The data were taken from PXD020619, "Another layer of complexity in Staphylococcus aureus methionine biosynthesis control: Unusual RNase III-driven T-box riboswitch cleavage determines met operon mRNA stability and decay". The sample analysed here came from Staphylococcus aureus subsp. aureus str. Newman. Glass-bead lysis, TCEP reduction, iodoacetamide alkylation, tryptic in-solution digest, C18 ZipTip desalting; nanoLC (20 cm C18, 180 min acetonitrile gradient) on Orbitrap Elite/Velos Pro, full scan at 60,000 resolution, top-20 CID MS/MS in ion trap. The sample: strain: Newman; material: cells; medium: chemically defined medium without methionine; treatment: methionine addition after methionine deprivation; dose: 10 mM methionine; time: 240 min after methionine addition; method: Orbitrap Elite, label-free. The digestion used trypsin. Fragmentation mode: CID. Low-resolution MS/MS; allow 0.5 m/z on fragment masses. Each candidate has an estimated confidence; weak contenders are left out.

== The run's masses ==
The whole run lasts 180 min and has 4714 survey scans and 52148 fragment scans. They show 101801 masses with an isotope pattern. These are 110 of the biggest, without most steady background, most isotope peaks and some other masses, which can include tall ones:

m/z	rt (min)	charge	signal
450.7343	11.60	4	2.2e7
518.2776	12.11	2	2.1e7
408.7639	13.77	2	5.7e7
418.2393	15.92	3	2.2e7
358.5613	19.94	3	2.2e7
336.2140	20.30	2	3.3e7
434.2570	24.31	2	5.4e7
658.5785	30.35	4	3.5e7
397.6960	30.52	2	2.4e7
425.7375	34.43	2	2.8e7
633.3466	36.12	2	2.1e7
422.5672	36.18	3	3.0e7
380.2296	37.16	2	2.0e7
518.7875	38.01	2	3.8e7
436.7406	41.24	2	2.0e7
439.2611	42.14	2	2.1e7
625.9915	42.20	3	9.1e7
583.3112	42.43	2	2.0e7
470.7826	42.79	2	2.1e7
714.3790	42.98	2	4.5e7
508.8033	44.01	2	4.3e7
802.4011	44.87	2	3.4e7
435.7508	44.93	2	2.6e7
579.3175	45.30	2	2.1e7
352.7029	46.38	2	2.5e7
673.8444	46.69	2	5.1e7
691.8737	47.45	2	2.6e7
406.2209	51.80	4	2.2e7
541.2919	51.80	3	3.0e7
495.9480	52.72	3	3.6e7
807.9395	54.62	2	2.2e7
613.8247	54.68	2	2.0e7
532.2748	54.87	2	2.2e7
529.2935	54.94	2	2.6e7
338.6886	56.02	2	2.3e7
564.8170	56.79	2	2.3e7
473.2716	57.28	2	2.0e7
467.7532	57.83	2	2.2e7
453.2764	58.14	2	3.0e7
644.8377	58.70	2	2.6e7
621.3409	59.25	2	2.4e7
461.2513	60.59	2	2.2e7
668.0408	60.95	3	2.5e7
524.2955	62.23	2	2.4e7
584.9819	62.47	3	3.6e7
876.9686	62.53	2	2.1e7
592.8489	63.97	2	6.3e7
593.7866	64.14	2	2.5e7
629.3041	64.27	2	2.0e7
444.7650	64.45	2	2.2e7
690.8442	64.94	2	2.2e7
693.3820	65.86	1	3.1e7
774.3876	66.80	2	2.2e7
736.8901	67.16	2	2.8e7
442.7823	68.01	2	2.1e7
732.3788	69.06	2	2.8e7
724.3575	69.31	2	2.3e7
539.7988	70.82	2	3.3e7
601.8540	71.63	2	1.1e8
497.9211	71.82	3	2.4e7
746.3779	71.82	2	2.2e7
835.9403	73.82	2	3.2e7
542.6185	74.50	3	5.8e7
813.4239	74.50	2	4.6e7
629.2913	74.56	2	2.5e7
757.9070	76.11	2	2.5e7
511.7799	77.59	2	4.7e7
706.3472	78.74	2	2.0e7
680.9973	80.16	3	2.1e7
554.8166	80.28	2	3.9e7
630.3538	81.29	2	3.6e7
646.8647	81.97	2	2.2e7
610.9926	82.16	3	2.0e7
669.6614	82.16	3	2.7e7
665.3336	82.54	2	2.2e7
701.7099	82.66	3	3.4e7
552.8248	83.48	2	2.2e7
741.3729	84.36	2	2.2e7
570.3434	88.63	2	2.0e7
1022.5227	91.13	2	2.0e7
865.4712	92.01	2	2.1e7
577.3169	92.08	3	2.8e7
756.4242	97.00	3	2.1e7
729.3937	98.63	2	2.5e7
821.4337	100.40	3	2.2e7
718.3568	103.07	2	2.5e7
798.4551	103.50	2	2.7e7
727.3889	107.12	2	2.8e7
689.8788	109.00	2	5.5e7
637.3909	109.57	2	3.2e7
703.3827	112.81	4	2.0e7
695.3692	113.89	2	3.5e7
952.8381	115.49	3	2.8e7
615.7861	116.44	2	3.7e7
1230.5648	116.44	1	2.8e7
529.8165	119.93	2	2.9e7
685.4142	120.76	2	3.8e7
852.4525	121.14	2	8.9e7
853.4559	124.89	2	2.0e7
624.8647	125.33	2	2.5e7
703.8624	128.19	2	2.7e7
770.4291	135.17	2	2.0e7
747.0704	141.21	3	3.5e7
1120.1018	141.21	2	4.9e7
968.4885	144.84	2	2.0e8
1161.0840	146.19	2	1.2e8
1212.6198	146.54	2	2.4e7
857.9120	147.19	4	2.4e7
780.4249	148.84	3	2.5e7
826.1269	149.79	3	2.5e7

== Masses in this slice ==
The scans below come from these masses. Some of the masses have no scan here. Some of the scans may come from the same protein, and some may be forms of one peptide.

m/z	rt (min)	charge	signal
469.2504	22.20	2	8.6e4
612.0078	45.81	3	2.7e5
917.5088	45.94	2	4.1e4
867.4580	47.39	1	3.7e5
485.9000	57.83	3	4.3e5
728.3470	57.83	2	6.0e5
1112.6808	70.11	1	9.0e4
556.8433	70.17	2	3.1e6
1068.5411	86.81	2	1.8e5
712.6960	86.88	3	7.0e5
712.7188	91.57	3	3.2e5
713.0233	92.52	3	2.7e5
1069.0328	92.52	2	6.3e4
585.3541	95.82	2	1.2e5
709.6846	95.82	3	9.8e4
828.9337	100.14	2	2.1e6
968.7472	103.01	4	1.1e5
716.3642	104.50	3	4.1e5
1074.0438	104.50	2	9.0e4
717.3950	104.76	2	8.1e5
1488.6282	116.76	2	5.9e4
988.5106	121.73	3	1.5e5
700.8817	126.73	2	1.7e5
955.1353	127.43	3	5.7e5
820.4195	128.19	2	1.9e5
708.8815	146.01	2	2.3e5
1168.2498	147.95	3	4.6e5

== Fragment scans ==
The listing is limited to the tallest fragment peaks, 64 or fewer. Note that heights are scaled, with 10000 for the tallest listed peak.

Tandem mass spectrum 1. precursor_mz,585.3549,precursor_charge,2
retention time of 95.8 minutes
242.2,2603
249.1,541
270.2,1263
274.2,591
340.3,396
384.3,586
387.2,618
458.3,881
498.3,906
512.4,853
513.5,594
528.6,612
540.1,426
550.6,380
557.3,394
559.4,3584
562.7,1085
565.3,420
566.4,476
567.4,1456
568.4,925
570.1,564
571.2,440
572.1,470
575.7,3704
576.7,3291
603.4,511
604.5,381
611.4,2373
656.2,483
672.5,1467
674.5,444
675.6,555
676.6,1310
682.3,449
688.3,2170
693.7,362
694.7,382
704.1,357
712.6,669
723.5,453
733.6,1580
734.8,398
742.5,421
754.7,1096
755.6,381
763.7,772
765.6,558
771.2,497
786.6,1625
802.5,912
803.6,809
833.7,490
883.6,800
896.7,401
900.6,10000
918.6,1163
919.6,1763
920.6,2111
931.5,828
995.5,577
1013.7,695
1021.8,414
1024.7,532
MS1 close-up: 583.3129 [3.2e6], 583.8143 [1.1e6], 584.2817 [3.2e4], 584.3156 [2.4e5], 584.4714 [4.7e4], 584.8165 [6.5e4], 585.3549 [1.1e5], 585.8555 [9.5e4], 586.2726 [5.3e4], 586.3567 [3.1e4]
Peaks accounted for: 242.2: a2; 270.2: b2; 274.2: y2; 384.3: b3; 387.2: y3; 458.3: y4; 498.3: b4; 559.4: y5; 611.4: b5; 672.5: y6; 712.6: b6; 765.6: b7-H2O; 786.6: y7; 883.6: y8-NH3; 900.6: y8; 1013.7: y9
Putative peptide: (cam)-VLNNITAIVR
Probability correct: 85%
Alternative assignments: none of these [15%]

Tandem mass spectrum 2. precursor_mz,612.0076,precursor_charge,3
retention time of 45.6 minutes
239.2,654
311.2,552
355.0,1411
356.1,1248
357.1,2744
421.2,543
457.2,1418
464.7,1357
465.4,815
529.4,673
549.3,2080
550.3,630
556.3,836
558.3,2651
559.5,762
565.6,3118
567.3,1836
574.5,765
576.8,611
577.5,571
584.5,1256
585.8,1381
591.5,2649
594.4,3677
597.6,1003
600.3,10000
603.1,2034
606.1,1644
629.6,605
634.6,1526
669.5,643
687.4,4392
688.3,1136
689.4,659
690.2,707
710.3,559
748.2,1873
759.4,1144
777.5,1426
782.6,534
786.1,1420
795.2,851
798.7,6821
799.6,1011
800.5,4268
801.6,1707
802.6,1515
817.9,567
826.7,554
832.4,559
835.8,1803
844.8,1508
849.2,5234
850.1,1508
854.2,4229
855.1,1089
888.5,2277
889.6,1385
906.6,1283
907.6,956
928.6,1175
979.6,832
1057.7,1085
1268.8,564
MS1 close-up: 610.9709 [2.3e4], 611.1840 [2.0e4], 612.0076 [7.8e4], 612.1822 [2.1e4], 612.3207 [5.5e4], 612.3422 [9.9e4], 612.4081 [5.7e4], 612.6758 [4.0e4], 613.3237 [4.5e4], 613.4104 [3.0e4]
Peaks accounted for: 239.2: b2; 421.2: b4-H2O; 457.2: y4; 464.7: y8²⁺; 529.4: y9²⁺; 549.3: b5-H2O; 558.3: y5; 559.5: y5 iso1; 567.3: b5; 574.5: b10²⁺; 576.8: y10-H2O²⁺; 585.8: y10²⁺; 606.1: parent-H2O³⁺; 634.6: y11²⁺; 669.5: y6-H2O; 687.4: y6; 688.3: y6 iso1; 748.2: y13²⁺; 759.4: b7-H2O; 777.5: b7; 782.6: y7-H2O; 786.1: b14-H2O²⁺; 795.2: b14²⁺; 798.7: y14²⁺; 800.5: y7; 801.6: y7 iso1; 844.8: b15²⁺; 849.2: y15²⁺; 888.5: b8-H2O; 889.6: b8-H2O iso1; 906.6: b8; 907.6: b8 iso1; 928.6: y8; 1057.7: y9
Putative peptide: HTTVQPLEKIETPNVK
Probability correct: 50%
Alternative assignments: HTTVQPIEKIETPNVK [50%]
The I/L forms fit the peaks equally well.

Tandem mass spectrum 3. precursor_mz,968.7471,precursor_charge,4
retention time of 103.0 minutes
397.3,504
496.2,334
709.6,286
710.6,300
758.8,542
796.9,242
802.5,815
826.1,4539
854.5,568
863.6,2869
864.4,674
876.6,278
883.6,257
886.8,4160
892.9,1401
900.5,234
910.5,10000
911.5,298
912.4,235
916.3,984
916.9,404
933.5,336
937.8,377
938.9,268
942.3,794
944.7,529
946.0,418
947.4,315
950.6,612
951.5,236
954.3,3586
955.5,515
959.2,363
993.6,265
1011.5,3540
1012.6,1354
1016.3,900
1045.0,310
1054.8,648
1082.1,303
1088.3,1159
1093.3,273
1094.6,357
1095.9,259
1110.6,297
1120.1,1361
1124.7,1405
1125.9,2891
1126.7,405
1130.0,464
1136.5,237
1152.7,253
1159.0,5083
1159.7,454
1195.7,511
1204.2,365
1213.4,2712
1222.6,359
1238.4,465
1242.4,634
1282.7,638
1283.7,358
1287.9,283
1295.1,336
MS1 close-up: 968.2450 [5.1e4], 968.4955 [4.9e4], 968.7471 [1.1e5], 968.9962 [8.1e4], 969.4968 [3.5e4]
Peaks accounted for: 397.3: y3; 496.2: y4; 710.6: y6; 802.5: b24³⁺ or b18-H2O²⁺; 826.1: b25³⁺; 863.6: b26³⁺; 892.9: b27³⁺; 916.3: b28³⁺; 954.3: b29³⁺ or y8; 1011.5: y9; 1012.6: y9 iso1; 1088.3: b33³⁺; 1124.7: y10; 1125.9: b34³⁺; 1159.0: b35³⁺; 1195.7: y11; 1213.4: b36³⁺; 1282.7: y12; 1283.7: y12 iso1
Putative peptide: VGINARPVVADSGAIGGSHTHEFMALSAIGEDTIVYSK at M+2
Probability correct: 85%
Alternative assignments: VGIN(deam)ARPVVADSGAIGGSHTHEFMALSAIGEDTIVYSK at M+1 [5%]
Either deamidation, or the instrument picked a heavier isotope.

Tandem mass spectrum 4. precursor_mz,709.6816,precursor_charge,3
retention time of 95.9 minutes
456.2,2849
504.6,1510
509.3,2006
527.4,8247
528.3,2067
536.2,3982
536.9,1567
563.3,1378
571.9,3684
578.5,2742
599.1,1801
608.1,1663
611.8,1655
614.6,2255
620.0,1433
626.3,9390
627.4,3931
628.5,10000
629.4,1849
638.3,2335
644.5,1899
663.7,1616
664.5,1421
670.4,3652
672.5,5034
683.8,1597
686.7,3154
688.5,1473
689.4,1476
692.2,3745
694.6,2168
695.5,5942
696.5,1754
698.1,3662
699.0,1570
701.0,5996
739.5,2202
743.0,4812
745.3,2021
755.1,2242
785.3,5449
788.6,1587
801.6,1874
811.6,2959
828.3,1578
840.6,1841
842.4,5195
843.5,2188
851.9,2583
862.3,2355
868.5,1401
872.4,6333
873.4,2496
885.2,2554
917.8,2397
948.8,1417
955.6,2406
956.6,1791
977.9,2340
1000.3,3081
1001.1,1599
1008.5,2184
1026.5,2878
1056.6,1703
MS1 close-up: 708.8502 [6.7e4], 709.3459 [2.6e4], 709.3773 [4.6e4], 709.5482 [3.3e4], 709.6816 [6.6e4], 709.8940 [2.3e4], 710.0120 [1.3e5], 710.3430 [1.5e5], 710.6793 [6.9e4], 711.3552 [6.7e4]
Peaks accounted for: 509.3: y4; 536.2: b9²⁺; 571.9: b10²⁺; 628.5: b11²⁺; 638.3: y5; 743.0: y13²⁺; 745.3: b13²⁺; 872.4: y7; 873.4: y7 iso1; 885.2: y15²⁺ or b7; 1000.3: y17²⁺; 1056.6: y9
Putative peptide: KDDQRELADALYAEFNTK
Probability correct: 99%

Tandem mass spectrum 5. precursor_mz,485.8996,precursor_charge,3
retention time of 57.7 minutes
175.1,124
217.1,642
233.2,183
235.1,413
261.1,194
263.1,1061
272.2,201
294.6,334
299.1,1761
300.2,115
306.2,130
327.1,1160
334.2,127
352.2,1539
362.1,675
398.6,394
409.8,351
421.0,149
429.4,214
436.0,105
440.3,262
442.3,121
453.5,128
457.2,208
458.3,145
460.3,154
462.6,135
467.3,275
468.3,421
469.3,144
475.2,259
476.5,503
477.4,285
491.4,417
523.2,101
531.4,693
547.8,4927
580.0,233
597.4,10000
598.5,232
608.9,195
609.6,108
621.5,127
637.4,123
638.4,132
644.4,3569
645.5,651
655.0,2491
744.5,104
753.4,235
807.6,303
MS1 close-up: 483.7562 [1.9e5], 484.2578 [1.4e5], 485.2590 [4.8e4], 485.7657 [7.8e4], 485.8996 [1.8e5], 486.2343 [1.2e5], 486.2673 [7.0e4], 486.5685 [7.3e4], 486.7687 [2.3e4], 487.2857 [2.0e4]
Peaks accounted for: 235.1: a2; 263.1: b2; 294.6: y4²⁺; 352.2: y5²⁺; 362.1: b3; 409.8: y6²⁺; 457.2: b4-H2O; 475.2: b4; 491.4: y7²⁺; 547.8: y8²⁺; 597.4: y9²⁺; 655.0: y10²⁺; 753.4: b6
Putative peptide: FDVLYDDRQER
Probability correct: 99%

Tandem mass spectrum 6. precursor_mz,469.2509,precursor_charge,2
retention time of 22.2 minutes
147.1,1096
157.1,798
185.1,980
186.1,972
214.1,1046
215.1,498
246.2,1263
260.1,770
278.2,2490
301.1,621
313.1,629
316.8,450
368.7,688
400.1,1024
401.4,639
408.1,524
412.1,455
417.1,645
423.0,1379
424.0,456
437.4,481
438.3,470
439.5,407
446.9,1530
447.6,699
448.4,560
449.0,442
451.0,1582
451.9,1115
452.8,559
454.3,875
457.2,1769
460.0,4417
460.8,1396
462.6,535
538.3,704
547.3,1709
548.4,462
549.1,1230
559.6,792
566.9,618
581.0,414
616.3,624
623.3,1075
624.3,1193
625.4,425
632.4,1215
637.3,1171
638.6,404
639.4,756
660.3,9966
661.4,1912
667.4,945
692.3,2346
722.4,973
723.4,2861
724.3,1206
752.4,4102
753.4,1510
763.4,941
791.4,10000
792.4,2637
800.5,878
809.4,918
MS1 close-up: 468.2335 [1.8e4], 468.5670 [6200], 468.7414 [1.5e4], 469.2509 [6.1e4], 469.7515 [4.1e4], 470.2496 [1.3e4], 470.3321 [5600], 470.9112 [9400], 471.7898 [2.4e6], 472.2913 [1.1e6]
Peaks accounted for: 147.1: y1; 214.1: b2; 260.1: y2-H2O; 278.2: y2; 400.1: b3; 460.0: parent-H2O²⁺; 538.3: y4; 547.3: b4; 548.4: b4 iso1; 632.4: a5; 660.3: b5; 661.4: b5 iso1; 724.3: y5; 763.4: a6; 791.4: b6; 792.4: b6 iso1
Putative peptide: GRE(cam)FIMK
Probability correct: 50%
Alternative assignments: (cam)-GREFIMK [15%]; none of these [35%]
The site of the modification is ambiguous.

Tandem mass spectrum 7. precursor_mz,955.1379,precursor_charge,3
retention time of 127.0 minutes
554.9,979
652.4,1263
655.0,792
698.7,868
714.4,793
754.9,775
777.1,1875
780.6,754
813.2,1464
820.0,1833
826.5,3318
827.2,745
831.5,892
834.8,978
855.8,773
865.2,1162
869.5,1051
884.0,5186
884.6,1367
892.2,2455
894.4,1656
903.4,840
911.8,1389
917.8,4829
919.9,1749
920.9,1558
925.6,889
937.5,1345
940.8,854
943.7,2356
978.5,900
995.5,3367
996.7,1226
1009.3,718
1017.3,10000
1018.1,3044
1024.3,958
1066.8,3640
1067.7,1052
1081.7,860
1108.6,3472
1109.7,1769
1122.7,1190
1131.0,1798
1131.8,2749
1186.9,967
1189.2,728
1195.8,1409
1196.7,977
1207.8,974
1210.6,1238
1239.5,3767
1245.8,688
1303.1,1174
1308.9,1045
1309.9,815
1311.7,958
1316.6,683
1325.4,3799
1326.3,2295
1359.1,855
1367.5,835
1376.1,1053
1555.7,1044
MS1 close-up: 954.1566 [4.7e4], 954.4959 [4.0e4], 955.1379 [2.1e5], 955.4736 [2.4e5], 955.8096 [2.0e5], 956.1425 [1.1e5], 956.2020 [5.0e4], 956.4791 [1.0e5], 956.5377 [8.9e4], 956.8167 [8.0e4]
Peaks accounted for: 554.9: y9²⁺; 652.4: y5; 655.0: y11²⁺; 714.4: b7-H2O; 777.1: y13²⁺; 780.6: y6; 820.0: b15-H2O²⁺; 826.5: y21³⁺; 831.5: b8; 834.8: y14²⁺; 884.0: y23³⁺; 892.2: y15²⁺; 894.4: y7; 917.8: y24³⁺; 978.5: y8-NH3; 995.5: y8; 996.7: y8 iso1; 1017.3: y17²⁺; 1066.8: y18²⁺; 1081.7: b10; 1108.6: y9; 1109.7: y9 iso1; 1131.0: y19²⁺; 1195.8: y20²⁺; 1207.8: y10; 1239.5: y21²⁺; 1245.8: b22²⁺; 1303.1: b23²⁺; 1308.9: y11; 1309.9: y11 iso1; 1311.7: b12; 1325.4: y23²⁺; 1359.1: b24²⁺; 1376.1: y24²⁺; 1555.7: b14
Putative peptide: LTGDSEEVHIDDLMTVITNKYDNLK
Probability correct: 99%

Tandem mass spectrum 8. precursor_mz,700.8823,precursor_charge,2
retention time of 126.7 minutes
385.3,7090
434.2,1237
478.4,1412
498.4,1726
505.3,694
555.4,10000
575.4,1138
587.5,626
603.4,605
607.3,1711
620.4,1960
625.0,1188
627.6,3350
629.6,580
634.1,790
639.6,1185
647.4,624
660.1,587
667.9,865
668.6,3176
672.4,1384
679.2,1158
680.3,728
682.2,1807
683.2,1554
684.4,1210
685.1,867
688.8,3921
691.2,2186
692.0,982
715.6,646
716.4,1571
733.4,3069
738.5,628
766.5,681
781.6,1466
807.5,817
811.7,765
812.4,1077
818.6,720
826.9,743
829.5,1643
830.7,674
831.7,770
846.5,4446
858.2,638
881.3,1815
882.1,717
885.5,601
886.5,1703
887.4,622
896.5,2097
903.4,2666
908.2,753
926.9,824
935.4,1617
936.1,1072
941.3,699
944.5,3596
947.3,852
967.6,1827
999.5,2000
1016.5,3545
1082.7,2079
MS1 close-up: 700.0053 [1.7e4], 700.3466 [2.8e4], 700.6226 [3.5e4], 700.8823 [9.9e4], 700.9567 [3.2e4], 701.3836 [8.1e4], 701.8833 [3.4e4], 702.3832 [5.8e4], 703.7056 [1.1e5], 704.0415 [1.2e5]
Peaks accounted for: 385.3: y3; 434.2: b3; 498.4: y4; 505.3: b4; 555.4: y5; 603.4: b5-NH3; 620.4: b5; 668.6: y6; 716.4: b6-NH3; 733.4: b6; 781.6: y7; 829.5: b7-NH3; 846.5: b7; 885.5: b8-H2O; 886.5: b8-NH3; 887.4: b8-NH3 iso1; 896.5: y8; 903.4: b8; 967.6: y9; 999.5: b9-NH3; 1016.5: b9; 1082.7: y10
Putative peptide: (cam)-FNDADLIGLPLR
Probability correct: 65%
Alternative assignments: none of these [35%]

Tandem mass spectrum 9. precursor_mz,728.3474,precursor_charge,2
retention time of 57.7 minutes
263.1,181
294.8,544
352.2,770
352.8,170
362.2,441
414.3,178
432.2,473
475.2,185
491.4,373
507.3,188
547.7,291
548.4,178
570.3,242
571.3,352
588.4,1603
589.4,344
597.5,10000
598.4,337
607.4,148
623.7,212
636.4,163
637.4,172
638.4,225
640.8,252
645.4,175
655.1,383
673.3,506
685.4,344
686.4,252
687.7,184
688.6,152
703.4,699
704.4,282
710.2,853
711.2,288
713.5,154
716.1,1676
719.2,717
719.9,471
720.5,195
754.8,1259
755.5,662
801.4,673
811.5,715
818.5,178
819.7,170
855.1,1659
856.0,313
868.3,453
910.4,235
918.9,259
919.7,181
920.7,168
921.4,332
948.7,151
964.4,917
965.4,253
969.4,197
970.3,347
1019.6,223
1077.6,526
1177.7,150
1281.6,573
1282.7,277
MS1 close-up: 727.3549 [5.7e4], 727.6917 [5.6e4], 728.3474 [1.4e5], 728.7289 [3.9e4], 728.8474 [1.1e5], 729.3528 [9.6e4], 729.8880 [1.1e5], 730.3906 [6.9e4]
Same neutral mass as scan 5, in a different charge state and at about the same time. Shared peaks include that scan's b2, b3, y5²⁺, y7²⁺ and y9²⁺.
Peaks accounted for: 263.1: b2; 352.2: y5²⁺; 362.2: b3; 432.2: y3; 491.4: y7²⁺; 570.3: y4-H2O; 571.3: y4-NH3; 588.4: y4; 589.4: y4 iso1; 597.5: y9²⁺; 638.4: b5; 685.4: y5-H2O; 703.4: y5; 704.4: y5 iso1; 801.4: y6-NH3; 868.3: b7; 964.4: y7-NH3; 965.4: y7-NH3 iso1; 1077.6: y8-NH3; 1281.6: b10; 1282.7: b10 iso1
Putative peptide: FDVLYDDRQER
Probability correct: 99%

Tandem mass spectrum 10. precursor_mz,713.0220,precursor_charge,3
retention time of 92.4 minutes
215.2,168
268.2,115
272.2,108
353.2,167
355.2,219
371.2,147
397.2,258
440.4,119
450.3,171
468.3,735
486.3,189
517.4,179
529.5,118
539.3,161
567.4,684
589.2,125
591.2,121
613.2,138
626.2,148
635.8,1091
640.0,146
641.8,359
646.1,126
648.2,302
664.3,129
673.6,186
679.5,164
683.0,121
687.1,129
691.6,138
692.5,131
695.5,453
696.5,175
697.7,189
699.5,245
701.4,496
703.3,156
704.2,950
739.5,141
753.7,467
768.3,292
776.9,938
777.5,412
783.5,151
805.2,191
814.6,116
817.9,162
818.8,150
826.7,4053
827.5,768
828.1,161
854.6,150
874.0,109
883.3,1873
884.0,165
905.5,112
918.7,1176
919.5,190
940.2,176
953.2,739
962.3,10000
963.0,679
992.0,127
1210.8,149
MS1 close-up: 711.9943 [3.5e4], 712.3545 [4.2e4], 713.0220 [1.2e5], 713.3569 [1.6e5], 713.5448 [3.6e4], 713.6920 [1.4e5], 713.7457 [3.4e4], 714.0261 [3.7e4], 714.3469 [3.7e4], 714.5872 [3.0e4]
Peaks accounted for: 355.2: b4-H2O; 468.3: b5-H2O; 567.4: b6-H2O; 635.8: y17-H2O³⁺; 641.8: y17³⁺; 648.2: y11²⁺; 699.5: y6; 704.2: y12-NH3²⁺; 776.9: y13²⁺; 826.7: y14²⁺; 883.3: y15²⁺; 918.7: y16²⁺; 962.3: y17²⁺
Putative peptide: TLSAIVEQNHDDN(deam)GIVWPK
Probability correct: 95%

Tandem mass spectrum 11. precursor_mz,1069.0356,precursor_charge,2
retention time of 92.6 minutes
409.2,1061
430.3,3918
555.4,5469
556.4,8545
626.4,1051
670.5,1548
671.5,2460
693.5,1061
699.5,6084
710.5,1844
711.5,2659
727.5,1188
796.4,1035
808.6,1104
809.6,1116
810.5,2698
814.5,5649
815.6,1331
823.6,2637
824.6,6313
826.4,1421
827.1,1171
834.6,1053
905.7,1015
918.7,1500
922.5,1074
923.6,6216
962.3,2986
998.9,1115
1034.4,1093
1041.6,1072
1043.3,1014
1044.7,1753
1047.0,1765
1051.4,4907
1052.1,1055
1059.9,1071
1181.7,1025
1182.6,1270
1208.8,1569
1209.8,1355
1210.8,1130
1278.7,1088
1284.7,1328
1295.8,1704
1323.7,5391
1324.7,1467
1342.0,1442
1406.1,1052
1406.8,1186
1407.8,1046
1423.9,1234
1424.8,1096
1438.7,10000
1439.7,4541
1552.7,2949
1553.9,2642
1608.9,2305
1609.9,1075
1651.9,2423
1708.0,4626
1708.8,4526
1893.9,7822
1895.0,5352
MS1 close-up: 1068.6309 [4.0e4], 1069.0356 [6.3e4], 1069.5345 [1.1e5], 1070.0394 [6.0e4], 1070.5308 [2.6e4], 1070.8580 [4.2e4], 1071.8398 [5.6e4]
Same neutral mass as scan 10, at another charge and at about the same time. The peaks in common include scan 10's y6, y14²⁺, y16²⁺ and y17²⁺.
Peaks accounted for: 430.3: y3; 699.5: y6; 814.5: y7; 815.6: y7 iso1; 824.6: b8-H2O; 826.4: y14²⁺; 918.7: y16²⁺; 962.3: y17²⁺; 1044.7: y9; 1181.7: y10; 1208.8: b11; 1209.8: b11 iso1; 1278.7: y11-NH3; 1295.8: y11; 1323.7: b12; 1324.7: b12 iso1; 1406.8: y12-NH3; 1407.8: y12-NH3 iso1; 1423.9: y12; 1424.8: y12 iso1; 1438.7: b13; 1439.7: b13 iso1; 1552.7: y13; 1553.9: y13 iso1; 1608.9: b15; 1609.9: b15 iso1; 1651.9: y14; 1708.0: b16; 1708.8: b16 iso1; 1893.9: b17; 1895.0: b17 iso1
Putative peptide: TLSAIVEQNHDDN(deam)GIVWPK
Probability correct: 99%

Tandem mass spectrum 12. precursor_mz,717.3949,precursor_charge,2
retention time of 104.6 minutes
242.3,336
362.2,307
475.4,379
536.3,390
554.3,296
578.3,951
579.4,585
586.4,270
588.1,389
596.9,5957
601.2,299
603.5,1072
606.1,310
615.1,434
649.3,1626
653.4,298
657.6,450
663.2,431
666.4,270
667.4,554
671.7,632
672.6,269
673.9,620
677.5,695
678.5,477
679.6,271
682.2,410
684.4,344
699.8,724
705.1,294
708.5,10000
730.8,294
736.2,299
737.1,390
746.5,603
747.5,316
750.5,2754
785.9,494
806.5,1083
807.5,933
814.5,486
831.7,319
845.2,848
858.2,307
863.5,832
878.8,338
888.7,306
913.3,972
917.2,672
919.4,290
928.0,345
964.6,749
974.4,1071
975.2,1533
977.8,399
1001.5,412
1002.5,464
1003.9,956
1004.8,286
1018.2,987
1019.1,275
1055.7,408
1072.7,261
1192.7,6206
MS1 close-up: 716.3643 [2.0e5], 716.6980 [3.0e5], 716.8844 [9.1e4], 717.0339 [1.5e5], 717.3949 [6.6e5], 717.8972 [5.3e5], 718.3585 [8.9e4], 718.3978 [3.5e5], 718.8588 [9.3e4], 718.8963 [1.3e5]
Peaks accounted for: 242.3: b2; 362.2: y3; 475.4: y4; 554.3: b5-NH3; 586.4: y5-NH3; 596.9: y10²⁺; 603.5: y5; 653.4: y11²⁺; 666.4: b6-H2O; 667.4: b6-NH3; 684.4: b6; 708.5: parent-H2O²⁺; 750.5: y6; 814.5: b7-NH3; 863.5: y7; 964.6: y8; 1055.7: b9-NH3; 1072.7: b9; 1192.7: y10
Putative peptide: QLPMTLFQIQSK
Probability correct: 99%

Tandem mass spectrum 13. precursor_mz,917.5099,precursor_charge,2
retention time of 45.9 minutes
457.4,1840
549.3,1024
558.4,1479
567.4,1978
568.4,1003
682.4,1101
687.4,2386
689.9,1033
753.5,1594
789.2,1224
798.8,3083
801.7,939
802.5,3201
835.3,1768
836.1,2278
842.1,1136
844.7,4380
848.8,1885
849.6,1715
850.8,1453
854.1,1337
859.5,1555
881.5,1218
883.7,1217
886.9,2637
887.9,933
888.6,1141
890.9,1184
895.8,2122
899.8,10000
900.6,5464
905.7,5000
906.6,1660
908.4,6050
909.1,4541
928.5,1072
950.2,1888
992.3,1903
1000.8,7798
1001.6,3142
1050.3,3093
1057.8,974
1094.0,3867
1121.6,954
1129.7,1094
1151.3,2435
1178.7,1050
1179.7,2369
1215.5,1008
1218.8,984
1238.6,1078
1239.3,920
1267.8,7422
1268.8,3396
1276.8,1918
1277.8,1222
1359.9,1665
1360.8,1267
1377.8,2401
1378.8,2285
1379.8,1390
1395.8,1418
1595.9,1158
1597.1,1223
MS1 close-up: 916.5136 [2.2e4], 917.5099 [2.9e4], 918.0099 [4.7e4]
Peaks accounted for: 457.4: y4; 549.3: b5-H2O; 558.4: y5; 567.4: b5; 687.4: y6; 798.8: y14²⁺; 844.7: b15²⁺; 888.6: b8-H2O; 908.4: parent-H2O²⁺; 928.5: y8; 1057.8: y9; 1129.7: b10-H2O; 1267.8: y11; 1268.8: y11 iso1; 1276.8: b11; 1277.8: b11 iso1; 1359.9: b12-H2O; 1377.8: b12; 1395.8: y12; 1595.9: y14; 1597.1: y14 iso1
Putative peptide: HTTVQPLEKIETPNVK
Probability correct: 50%
Alternative assignments: HTTVQPIEKIETPNVK [50%]
The I/L forms fit the peaks equally well.

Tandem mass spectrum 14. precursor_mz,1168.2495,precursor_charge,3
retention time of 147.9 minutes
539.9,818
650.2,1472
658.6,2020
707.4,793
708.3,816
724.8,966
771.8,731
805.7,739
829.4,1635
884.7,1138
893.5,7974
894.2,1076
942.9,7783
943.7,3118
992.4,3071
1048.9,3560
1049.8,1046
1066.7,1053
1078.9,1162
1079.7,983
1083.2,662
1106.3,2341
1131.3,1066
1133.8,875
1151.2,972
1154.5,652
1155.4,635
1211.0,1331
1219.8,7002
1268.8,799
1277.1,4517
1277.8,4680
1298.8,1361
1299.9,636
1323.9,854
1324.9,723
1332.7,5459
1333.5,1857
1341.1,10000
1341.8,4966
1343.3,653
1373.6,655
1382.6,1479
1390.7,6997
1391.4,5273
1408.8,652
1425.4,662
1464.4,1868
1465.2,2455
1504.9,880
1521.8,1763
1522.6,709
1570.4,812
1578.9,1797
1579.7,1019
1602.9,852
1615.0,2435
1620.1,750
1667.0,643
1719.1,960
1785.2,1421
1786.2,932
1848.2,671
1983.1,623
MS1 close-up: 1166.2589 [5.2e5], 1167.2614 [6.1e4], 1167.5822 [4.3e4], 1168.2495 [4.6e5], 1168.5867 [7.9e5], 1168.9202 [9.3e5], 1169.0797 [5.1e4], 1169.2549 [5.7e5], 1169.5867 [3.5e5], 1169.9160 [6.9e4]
Peaks accounted for: 539.9: y9²⁺; 650.2: y11²⁺; 658.6: y6; 829.4: y14²⁺; 894.2: y24³⁺; 942.9: y17²⁺; 992.4: y18²⁺; 1048.9: y19²⁺; 1066.7: b9; 1277.1: y23²⁺; 1298.8: y11; 1299.9: y11 iso1; 1341.1: y24²⁺; 1390.7: y25²⁺; 1602.9: b14-NH3; 1719.1: b15; 1983.1: y18
Putative peptide: IYADNFVQDLNNLVVGANEDGYH(cam)LINVNVGR
Probability correct: 70%
Alternative assignments: none of these [30%]

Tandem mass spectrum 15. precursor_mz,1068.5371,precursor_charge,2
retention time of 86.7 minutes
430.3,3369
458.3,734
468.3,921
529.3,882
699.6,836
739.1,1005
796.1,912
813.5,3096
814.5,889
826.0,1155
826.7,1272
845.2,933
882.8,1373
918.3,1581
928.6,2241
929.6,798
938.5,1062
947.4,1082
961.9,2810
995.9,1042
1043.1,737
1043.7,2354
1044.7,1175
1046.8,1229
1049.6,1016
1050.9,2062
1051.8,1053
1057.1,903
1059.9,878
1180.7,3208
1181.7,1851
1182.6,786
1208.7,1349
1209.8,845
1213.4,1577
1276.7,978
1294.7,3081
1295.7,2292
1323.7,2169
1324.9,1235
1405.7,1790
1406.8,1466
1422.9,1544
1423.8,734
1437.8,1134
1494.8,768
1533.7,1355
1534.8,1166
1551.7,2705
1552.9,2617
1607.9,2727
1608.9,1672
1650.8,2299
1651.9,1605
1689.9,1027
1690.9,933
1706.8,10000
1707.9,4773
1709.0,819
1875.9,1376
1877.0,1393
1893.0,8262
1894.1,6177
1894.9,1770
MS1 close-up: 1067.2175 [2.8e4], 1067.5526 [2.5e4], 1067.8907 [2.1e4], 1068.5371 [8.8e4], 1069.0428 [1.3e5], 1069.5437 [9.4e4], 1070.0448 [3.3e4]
Against scan 11, the neutral mass is about 1.00 Da lighter. Recurring here: scan 11's b11, b12, y3, y14²⁺ and y16²⁺.
Peaks accounted for: 430.3: y3; 458.3: a5; 468.3: b5-H2O; 529.3: y4; 813.5: y7; 826.0: y14²⁺; 918.3: y16²⁺; 928.6: y8; 929.6: y8 iso1; 1043.7: y9; 1044.7: y9 iso1; 1059.9: parent-H2O²⁺; 1180.7: y10; 1181.7: y10 iso1; 1208.7: b11; 1209.8: b11 iso1; 1276.7: y11-H2O; 1294.7: y11; 1295.7: y11 iso1; 1323.7: b12; 1324.9: b12 iso1; 1405.7: y12-NH3; 1406.8: y12-NH3 iso1; 1422.9: y12; 1423.8: y12 iso1; 1437.8: b13; 1494.8: b14; 1533.7: y13-H2O; 1551.7: y13; 1552.9: y13 iso1; 1607.9: b15; 1608.9: b15 iso1; 1650.8: y14; 1651.9: y14 iso1; 1689.9: b16-NH3; 1690.9: b16-NH3 iso1; 1706.8: b16; 1707.9: b16 iso1; 1875.9: b17-NH3; 1877.0: b17-NH3 iso1; 1893.0: b17; 1894.1: b17 iso1
Putative peptide: TLSAIVEQNHDDNGIVWPK
Probability correct: 99%

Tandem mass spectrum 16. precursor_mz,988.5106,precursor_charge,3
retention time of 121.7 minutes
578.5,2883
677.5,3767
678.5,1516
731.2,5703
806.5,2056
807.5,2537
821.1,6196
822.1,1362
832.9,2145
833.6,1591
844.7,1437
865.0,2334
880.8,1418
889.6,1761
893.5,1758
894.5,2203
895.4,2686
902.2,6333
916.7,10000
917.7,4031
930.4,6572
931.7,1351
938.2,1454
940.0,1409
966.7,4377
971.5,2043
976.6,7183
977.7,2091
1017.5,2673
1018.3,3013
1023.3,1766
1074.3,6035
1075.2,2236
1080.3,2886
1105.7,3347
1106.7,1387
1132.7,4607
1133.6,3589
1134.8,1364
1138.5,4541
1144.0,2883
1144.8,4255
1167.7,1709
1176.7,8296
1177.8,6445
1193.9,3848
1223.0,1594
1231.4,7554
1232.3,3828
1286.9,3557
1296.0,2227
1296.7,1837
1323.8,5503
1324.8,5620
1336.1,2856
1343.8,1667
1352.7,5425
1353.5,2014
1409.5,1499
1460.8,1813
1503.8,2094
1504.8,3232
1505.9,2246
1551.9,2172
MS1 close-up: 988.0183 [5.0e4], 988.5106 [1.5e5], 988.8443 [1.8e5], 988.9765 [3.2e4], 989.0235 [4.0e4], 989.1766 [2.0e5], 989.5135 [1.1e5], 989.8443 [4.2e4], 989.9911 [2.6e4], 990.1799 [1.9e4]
Peaks accounted for: 578.5: y5; 677.5: y6; 678.5: y6 iso1; 731.2: y13²⁺; 806.5: y7; 821.1: b16²⁺; 844.7: y16²⁺; 894.5: b17²⁺; 902.2: y26³⁺; 916.7: y18²⁺; 930.4: b18²⁺; 940.0: b27³⁺ or y27³⁺; 976.6: y9; 977.7: y9 iso1; 1017.5: y20²⁺ or b9; 1023.3: b20²⁺; 1074.3: y21²⁺; 1105.7: y10; 1106.7: y10 iso1; 1132.7: b10; 1133.6: b10 iso1; 1138.5: y22²⁺; 1144.0: b22²⁺; 1176.7: y11; 1177.8: y11 iso1; 1193.9: b23²⁺; 1231.4: y24²⁺; 1296.0: y25²⁺; 1323.8: y12; 1324.8: y12 iso1; 1336.1: b26²⁺; 1409.5: b27²⁺; 1460.8: y13; 1503.8: b15
Putative peptide: FILEGEKLSDGSGVAHFAEGIEVGQVFK
Probability correct: 99%

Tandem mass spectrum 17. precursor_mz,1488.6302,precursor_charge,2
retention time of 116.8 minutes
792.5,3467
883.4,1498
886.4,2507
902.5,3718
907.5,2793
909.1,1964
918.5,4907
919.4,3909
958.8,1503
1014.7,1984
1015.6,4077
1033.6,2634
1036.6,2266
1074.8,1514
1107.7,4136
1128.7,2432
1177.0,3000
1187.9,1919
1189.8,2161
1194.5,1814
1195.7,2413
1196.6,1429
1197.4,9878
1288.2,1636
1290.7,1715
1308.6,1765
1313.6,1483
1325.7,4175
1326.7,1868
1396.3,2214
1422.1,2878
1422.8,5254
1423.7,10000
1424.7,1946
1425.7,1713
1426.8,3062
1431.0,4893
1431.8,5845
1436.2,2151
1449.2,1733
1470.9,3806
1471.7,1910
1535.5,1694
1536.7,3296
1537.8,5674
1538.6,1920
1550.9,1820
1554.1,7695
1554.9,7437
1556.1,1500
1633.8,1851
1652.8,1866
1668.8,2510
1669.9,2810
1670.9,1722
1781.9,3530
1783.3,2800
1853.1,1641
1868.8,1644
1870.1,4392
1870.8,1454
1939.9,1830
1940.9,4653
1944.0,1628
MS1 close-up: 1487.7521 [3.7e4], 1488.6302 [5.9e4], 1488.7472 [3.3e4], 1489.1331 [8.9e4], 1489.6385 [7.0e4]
Peaks accounted for: 792.5: b7; 907.5: b8; 918.5: y7; 1033.6: y8; 1036.6: b9; 1107.7: b10; 1194.5: b11; 1313.6: y22²⁺; 1422.8: b13; 1431.0: y24²⁺; 1550.9: b14; 1554.1: y12; 1633.8: b15-H2O; 1668.8: y13; 1669.9: y13 iso1; 1781.9: y14; 1868.8: y15; 1939.9: y16
Putative peptide: DAYSFHADEASLDQTYQDMYQAYSR at M+1
Probability correct: 95%

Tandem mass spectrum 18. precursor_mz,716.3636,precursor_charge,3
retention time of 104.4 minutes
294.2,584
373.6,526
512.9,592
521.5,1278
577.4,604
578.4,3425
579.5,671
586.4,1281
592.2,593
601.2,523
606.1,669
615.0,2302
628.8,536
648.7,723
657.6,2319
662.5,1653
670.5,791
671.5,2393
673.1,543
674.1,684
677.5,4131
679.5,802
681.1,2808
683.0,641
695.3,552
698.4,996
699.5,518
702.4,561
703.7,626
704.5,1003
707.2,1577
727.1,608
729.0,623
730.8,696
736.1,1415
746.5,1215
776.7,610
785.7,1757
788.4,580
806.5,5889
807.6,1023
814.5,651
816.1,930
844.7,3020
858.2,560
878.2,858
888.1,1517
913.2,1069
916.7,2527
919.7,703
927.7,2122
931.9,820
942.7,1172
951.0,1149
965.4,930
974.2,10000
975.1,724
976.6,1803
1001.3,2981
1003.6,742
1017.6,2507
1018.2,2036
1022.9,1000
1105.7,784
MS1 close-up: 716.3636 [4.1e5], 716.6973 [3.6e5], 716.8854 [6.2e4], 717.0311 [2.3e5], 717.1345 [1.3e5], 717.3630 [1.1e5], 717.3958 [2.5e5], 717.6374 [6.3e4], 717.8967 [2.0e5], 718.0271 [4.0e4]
Against scan 16, the neutral mass is about 816.44 Da lighter. Recurring here: that scan's y5, y6, y7, y9, y10, y16²⁺ and y18²⁺. Moved by the same mass, divided by the ion's charge: that scan's b20²⁺ to 615.0 (b13²⁺ here), b22²⁺ to 736.1 (b15²⁺ here), b23²⁺ to 785.7 (b16²⁺ here), b26²⁺ to 927.7 (b19²⁺ here), b27²⁺ to 1001.3 (b20²⁺ here).
Peaks accounted for: 294.2: y2; 512.9: b11-H2O²⁺; 521.5: y4; 577.4: b12-H2O²⁺; 578.4: y5; 579.5: y5 iso1; 586.4: b12²⁺; 615.0: b13²⁺; 662.5: y12²⁺ or b14-H2O²⁺; 671.5: b14²⁺; 677.5: y6; 736.1: b15²⁺; 785.7: b16²⁺; 788.4: y7-H2O; 806.5: y7; 807.6: y7 iso1; 816.1: y15²⁺; 844.7: y16²⁺; 878.2: b18²⁺; 888.1: y17²⁺; 916.7: y18²⁺; 927.7: b19²⁺; 974.2: y19²⁺; 976.6: y9; 1001.3: b20²⁺; 1017.6: y20²⁺; 1105.7: y10
Putative peptide: LSDGSGVAHFAEGIEVGQVFK
Probability correct: 99%

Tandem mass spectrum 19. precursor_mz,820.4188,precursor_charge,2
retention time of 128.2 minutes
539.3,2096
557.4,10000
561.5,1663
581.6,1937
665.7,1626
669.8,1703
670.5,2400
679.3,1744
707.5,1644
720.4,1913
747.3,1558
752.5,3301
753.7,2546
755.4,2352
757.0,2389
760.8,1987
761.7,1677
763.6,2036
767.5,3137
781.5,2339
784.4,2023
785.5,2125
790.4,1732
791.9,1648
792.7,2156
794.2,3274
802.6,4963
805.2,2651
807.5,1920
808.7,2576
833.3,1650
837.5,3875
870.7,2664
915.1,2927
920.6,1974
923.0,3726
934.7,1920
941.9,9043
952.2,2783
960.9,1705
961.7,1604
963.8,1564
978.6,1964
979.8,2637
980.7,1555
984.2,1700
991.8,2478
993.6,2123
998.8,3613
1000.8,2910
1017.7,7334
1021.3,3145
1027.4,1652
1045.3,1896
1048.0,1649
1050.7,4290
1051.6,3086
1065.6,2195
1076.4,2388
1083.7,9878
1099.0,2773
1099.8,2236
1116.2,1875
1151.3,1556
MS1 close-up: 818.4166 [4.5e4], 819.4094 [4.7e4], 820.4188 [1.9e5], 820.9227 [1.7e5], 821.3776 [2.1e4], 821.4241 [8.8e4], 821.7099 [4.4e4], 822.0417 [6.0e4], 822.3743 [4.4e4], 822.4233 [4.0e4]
Peaks accounted for: 539.3: b6-H2O; 557.4: y5 or b6; 670.5: y6; 720.4: b7; 790.4: b8-NH3; 807.5: b8; 920.6: y8; 1065.6: b10-H2O or y9-H2O; 1083.7: y9
Putative peptide: (pyro)-QSTSGIYSYLPLATR
Probability correct: 90%

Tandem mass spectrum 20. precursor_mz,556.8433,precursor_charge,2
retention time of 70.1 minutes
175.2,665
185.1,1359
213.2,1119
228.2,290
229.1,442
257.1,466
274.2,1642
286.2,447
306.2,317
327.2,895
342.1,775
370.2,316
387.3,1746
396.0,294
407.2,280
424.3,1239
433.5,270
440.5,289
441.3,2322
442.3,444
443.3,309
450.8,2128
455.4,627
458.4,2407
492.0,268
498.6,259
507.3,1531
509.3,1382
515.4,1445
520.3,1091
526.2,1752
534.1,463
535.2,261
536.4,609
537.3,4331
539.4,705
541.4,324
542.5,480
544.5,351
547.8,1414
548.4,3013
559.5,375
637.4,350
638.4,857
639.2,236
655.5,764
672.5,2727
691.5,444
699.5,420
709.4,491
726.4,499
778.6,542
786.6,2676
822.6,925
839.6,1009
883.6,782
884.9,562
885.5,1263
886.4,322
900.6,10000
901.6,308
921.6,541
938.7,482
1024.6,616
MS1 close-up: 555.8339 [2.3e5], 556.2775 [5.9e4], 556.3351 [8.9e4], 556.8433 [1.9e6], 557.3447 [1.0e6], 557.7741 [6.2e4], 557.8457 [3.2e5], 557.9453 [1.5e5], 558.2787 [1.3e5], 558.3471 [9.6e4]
Against scan 1, this peptide measures about 57.02 Da lighter. Recurring here: scan 1's y2, y3, y4, y5, y6, y7 and y8. Moved by the same mass: that scan's b2 to 213.2, b3 to 327.2, b4 to 441.3.
Peaks accounted for: 175.2: y1; 185.1: a2; 213.2: b2; 257.1: y2-NH3; 274.2: y2; 327.2: b3; 370.2: y3-NH3; 387.3: y3; 424.3: b4-NH3; 441.3: b4; 442.3: b4 iso1; 450.8: y8²⁺; 458.4: y4; 507.3: y9²⁺; 536.4: b5-H2O; 537.3: b5-NH3; 541.4: y5-H2O; 547.8: parent-H2O²⁺; 559.5: y5; 637.4: b6-H2O; 638.4: b6-NH3; 672.5: y6; 709.4: b7-NH3; 726.4: b7; 786.6: y7; 839.6: b8; 883.6: y8-NH3; 900.6: y8; 901.6: y8 iso1; 921.6: b9-NH3; 938.7: b9
Putative peptide: VLNNITAIVR
Probability correct: 99%

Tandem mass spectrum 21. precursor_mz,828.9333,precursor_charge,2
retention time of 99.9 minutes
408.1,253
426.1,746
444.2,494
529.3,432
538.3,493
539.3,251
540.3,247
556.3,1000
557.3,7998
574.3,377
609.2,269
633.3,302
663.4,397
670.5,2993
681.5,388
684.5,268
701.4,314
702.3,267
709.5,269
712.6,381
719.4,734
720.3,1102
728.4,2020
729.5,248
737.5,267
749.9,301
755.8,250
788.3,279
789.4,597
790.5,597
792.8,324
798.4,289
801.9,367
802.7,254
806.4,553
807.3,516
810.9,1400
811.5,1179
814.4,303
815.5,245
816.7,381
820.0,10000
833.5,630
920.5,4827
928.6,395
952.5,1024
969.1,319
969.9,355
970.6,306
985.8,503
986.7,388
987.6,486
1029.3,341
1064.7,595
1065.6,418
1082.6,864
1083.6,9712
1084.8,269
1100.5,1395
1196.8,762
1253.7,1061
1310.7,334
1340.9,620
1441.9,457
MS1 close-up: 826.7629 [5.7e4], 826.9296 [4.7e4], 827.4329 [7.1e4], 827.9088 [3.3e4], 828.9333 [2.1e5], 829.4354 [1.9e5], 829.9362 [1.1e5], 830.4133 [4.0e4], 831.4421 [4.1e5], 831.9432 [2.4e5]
Compared with scan 19, the neutral mass is about 17.03 Da heavier. Shared peaks include that scan's y6, y8 and y9. Shifted by that mass: scan 19's b7 to 737.5.
Peaks accounted for: 444.2: b5-NH3; 556.3: b6-H2O; 557.3: y5; 574.3: b6; 670.5: y6; 719.4: b7-H2O; 720.3: b7-NH3; 737.5: b7; 806.4: b8-H2O; 820.0: parent-H2O²⁺; 833.5: y7; 920.5: y8; 987.6: b9; 1082.6: b10-H2O; 1083.6: y9; 1084.8: y9 iso1; 1100.5: b10; 1196.8: y10; 1253.7: y11; 1310.7: b12; 1340.9: y12; 1441.9: y13
Putative peptide: QSTSGIYSYLPLATR
Probability correct: 99%

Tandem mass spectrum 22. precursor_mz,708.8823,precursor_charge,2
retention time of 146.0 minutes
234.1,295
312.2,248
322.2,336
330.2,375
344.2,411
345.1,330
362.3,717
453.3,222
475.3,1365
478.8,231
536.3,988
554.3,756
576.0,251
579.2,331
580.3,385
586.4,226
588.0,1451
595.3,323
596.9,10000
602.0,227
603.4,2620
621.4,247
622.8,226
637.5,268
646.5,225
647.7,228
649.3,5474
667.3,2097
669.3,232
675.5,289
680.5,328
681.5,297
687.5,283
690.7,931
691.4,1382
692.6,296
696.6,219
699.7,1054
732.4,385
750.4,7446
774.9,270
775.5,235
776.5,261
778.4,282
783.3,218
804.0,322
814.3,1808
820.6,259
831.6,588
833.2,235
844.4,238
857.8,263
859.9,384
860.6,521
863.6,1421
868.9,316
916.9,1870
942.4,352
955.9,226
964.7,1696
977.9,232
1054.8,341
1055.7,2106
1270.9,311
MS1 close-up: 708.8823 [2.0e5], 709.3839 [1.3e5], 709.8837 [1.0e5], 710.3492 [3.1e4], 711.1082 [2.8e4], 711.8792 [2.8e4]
Relative to scan 12, the neutral mass is about 17.03 Da lighter. The peaks in common include scan 12's y3, y4, y5, y6, y7, y8 and y10²⁺. Shifted by that mass: that scan's b6 to 667.3, b9 to 1055.7.
Peaks accounted for: 234.1: y2; 322.2: b3; 344.2: y3-H2O; 362.3: y3; 453.3: b4; 475.3: y4; 536.3: b5-H2O; 554.3: b5; 586.4: y5-NH3; 588.0: y10-H2O²⁺; 596.9: y10²⁺; 603.4: y5; 649.3: b6-H2O; 667.3: b6; 699.7: parent-H2O²⁺; 732.4: y6-H2O; 750.4: y6; 814.3: b7; 863.6: y7; 942.4: b8; 964.7: y8; 1055.7: b9
Putative peptide: (pyro)-QLPMTLFQIQSK
Probability correct: 99%

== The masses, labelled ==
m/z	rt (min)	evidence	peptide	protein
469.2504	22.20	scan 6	GRE(cam)FIMK (only a guess)	proS, if the peptide is right
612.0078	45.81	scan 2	HTTVQPLEKIETPNVK (I or L uncertain)	proS
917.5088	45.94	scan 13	HTTVQPLEKIETPNVK (I or L uncertain)	proS
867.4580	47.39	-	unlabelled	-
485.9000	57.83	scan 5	FDVLYDDRQER	proS
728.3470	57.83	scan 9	FDVLYDDRQER	proS
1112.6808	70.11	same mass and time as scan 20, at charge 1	VLNNITAIVR	proS
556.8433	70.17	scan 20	VLNNITAIVR	proS
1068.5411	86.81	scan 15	TLSAIVEQNHDDNGIVWPK	proS
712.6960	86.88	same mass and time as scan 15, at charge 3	TLSAIVEQNHDDNGIVWPK	proS
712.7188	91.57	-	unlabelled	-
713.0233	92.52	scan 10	TLSAIVEQNHDDN(deam)GIVWPK	proS
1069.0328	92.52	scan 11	TLSAIVEQNHDDN(deam)GIVWPK	proS
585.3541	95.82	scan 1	(cam)-VLNNITAIVR	proS
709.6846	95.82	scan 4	KDDQRELADALYAEFNTK	proS
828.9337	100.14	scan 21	QSTSGIYSYLPLATR	proS
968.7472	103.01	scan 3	VGINARPVVADSGAIGGSHTHEFMALSAIGEDTIVYSK at M+2	proS
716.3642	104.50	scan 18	LSDGSGVAHFAEGIEVGQVFK	proS
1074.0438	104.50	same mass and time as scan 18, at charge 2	LSDGSGVAHFAEGIEVGQVFK	proS
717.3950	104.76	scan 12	QLPMTLFQIQSK	proS
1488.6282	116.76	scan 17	DAYSFHADEASLDQTYQDMYQAYSR at M+1	proS
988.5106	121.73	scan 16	FILEGEKLSDGSGVAHFAEGIEVGQVFK	proS
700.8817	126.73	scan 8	(cam)-FNDADLIGLPLR (uncertain)	proS, if the peptide is right
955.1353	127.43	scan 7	LTGDSEEVHIDDLMTVITNKYDNLK	proS
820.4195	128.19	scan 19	(pyro)-QSTSGIYSYLPLATR	proS
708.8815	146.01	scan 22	(pyro)-QLPMTLFQIQSK	proS
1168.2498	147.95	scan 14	IYADNFVQDLNNLVVGANEDGYH(cam)LINVNVGR (uncertain)	proS, if the peptide is right

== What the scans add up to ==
- Scans 1, 2, 3, 4, 5, 7, 9, 10, 11, 12, 13, 15, 16, 17, 18, 19, 20, 21 and 22: 12 peptides of Proline--tRNA ligase (proS, A6QGG3). These scans cover residues 34-58, 127-138, 159-183, 188-225, 246-261, 385-412, 447-465, 481-509 and 543-567 of its 567 residues. Scans 6, 8 and 14 may belong here too.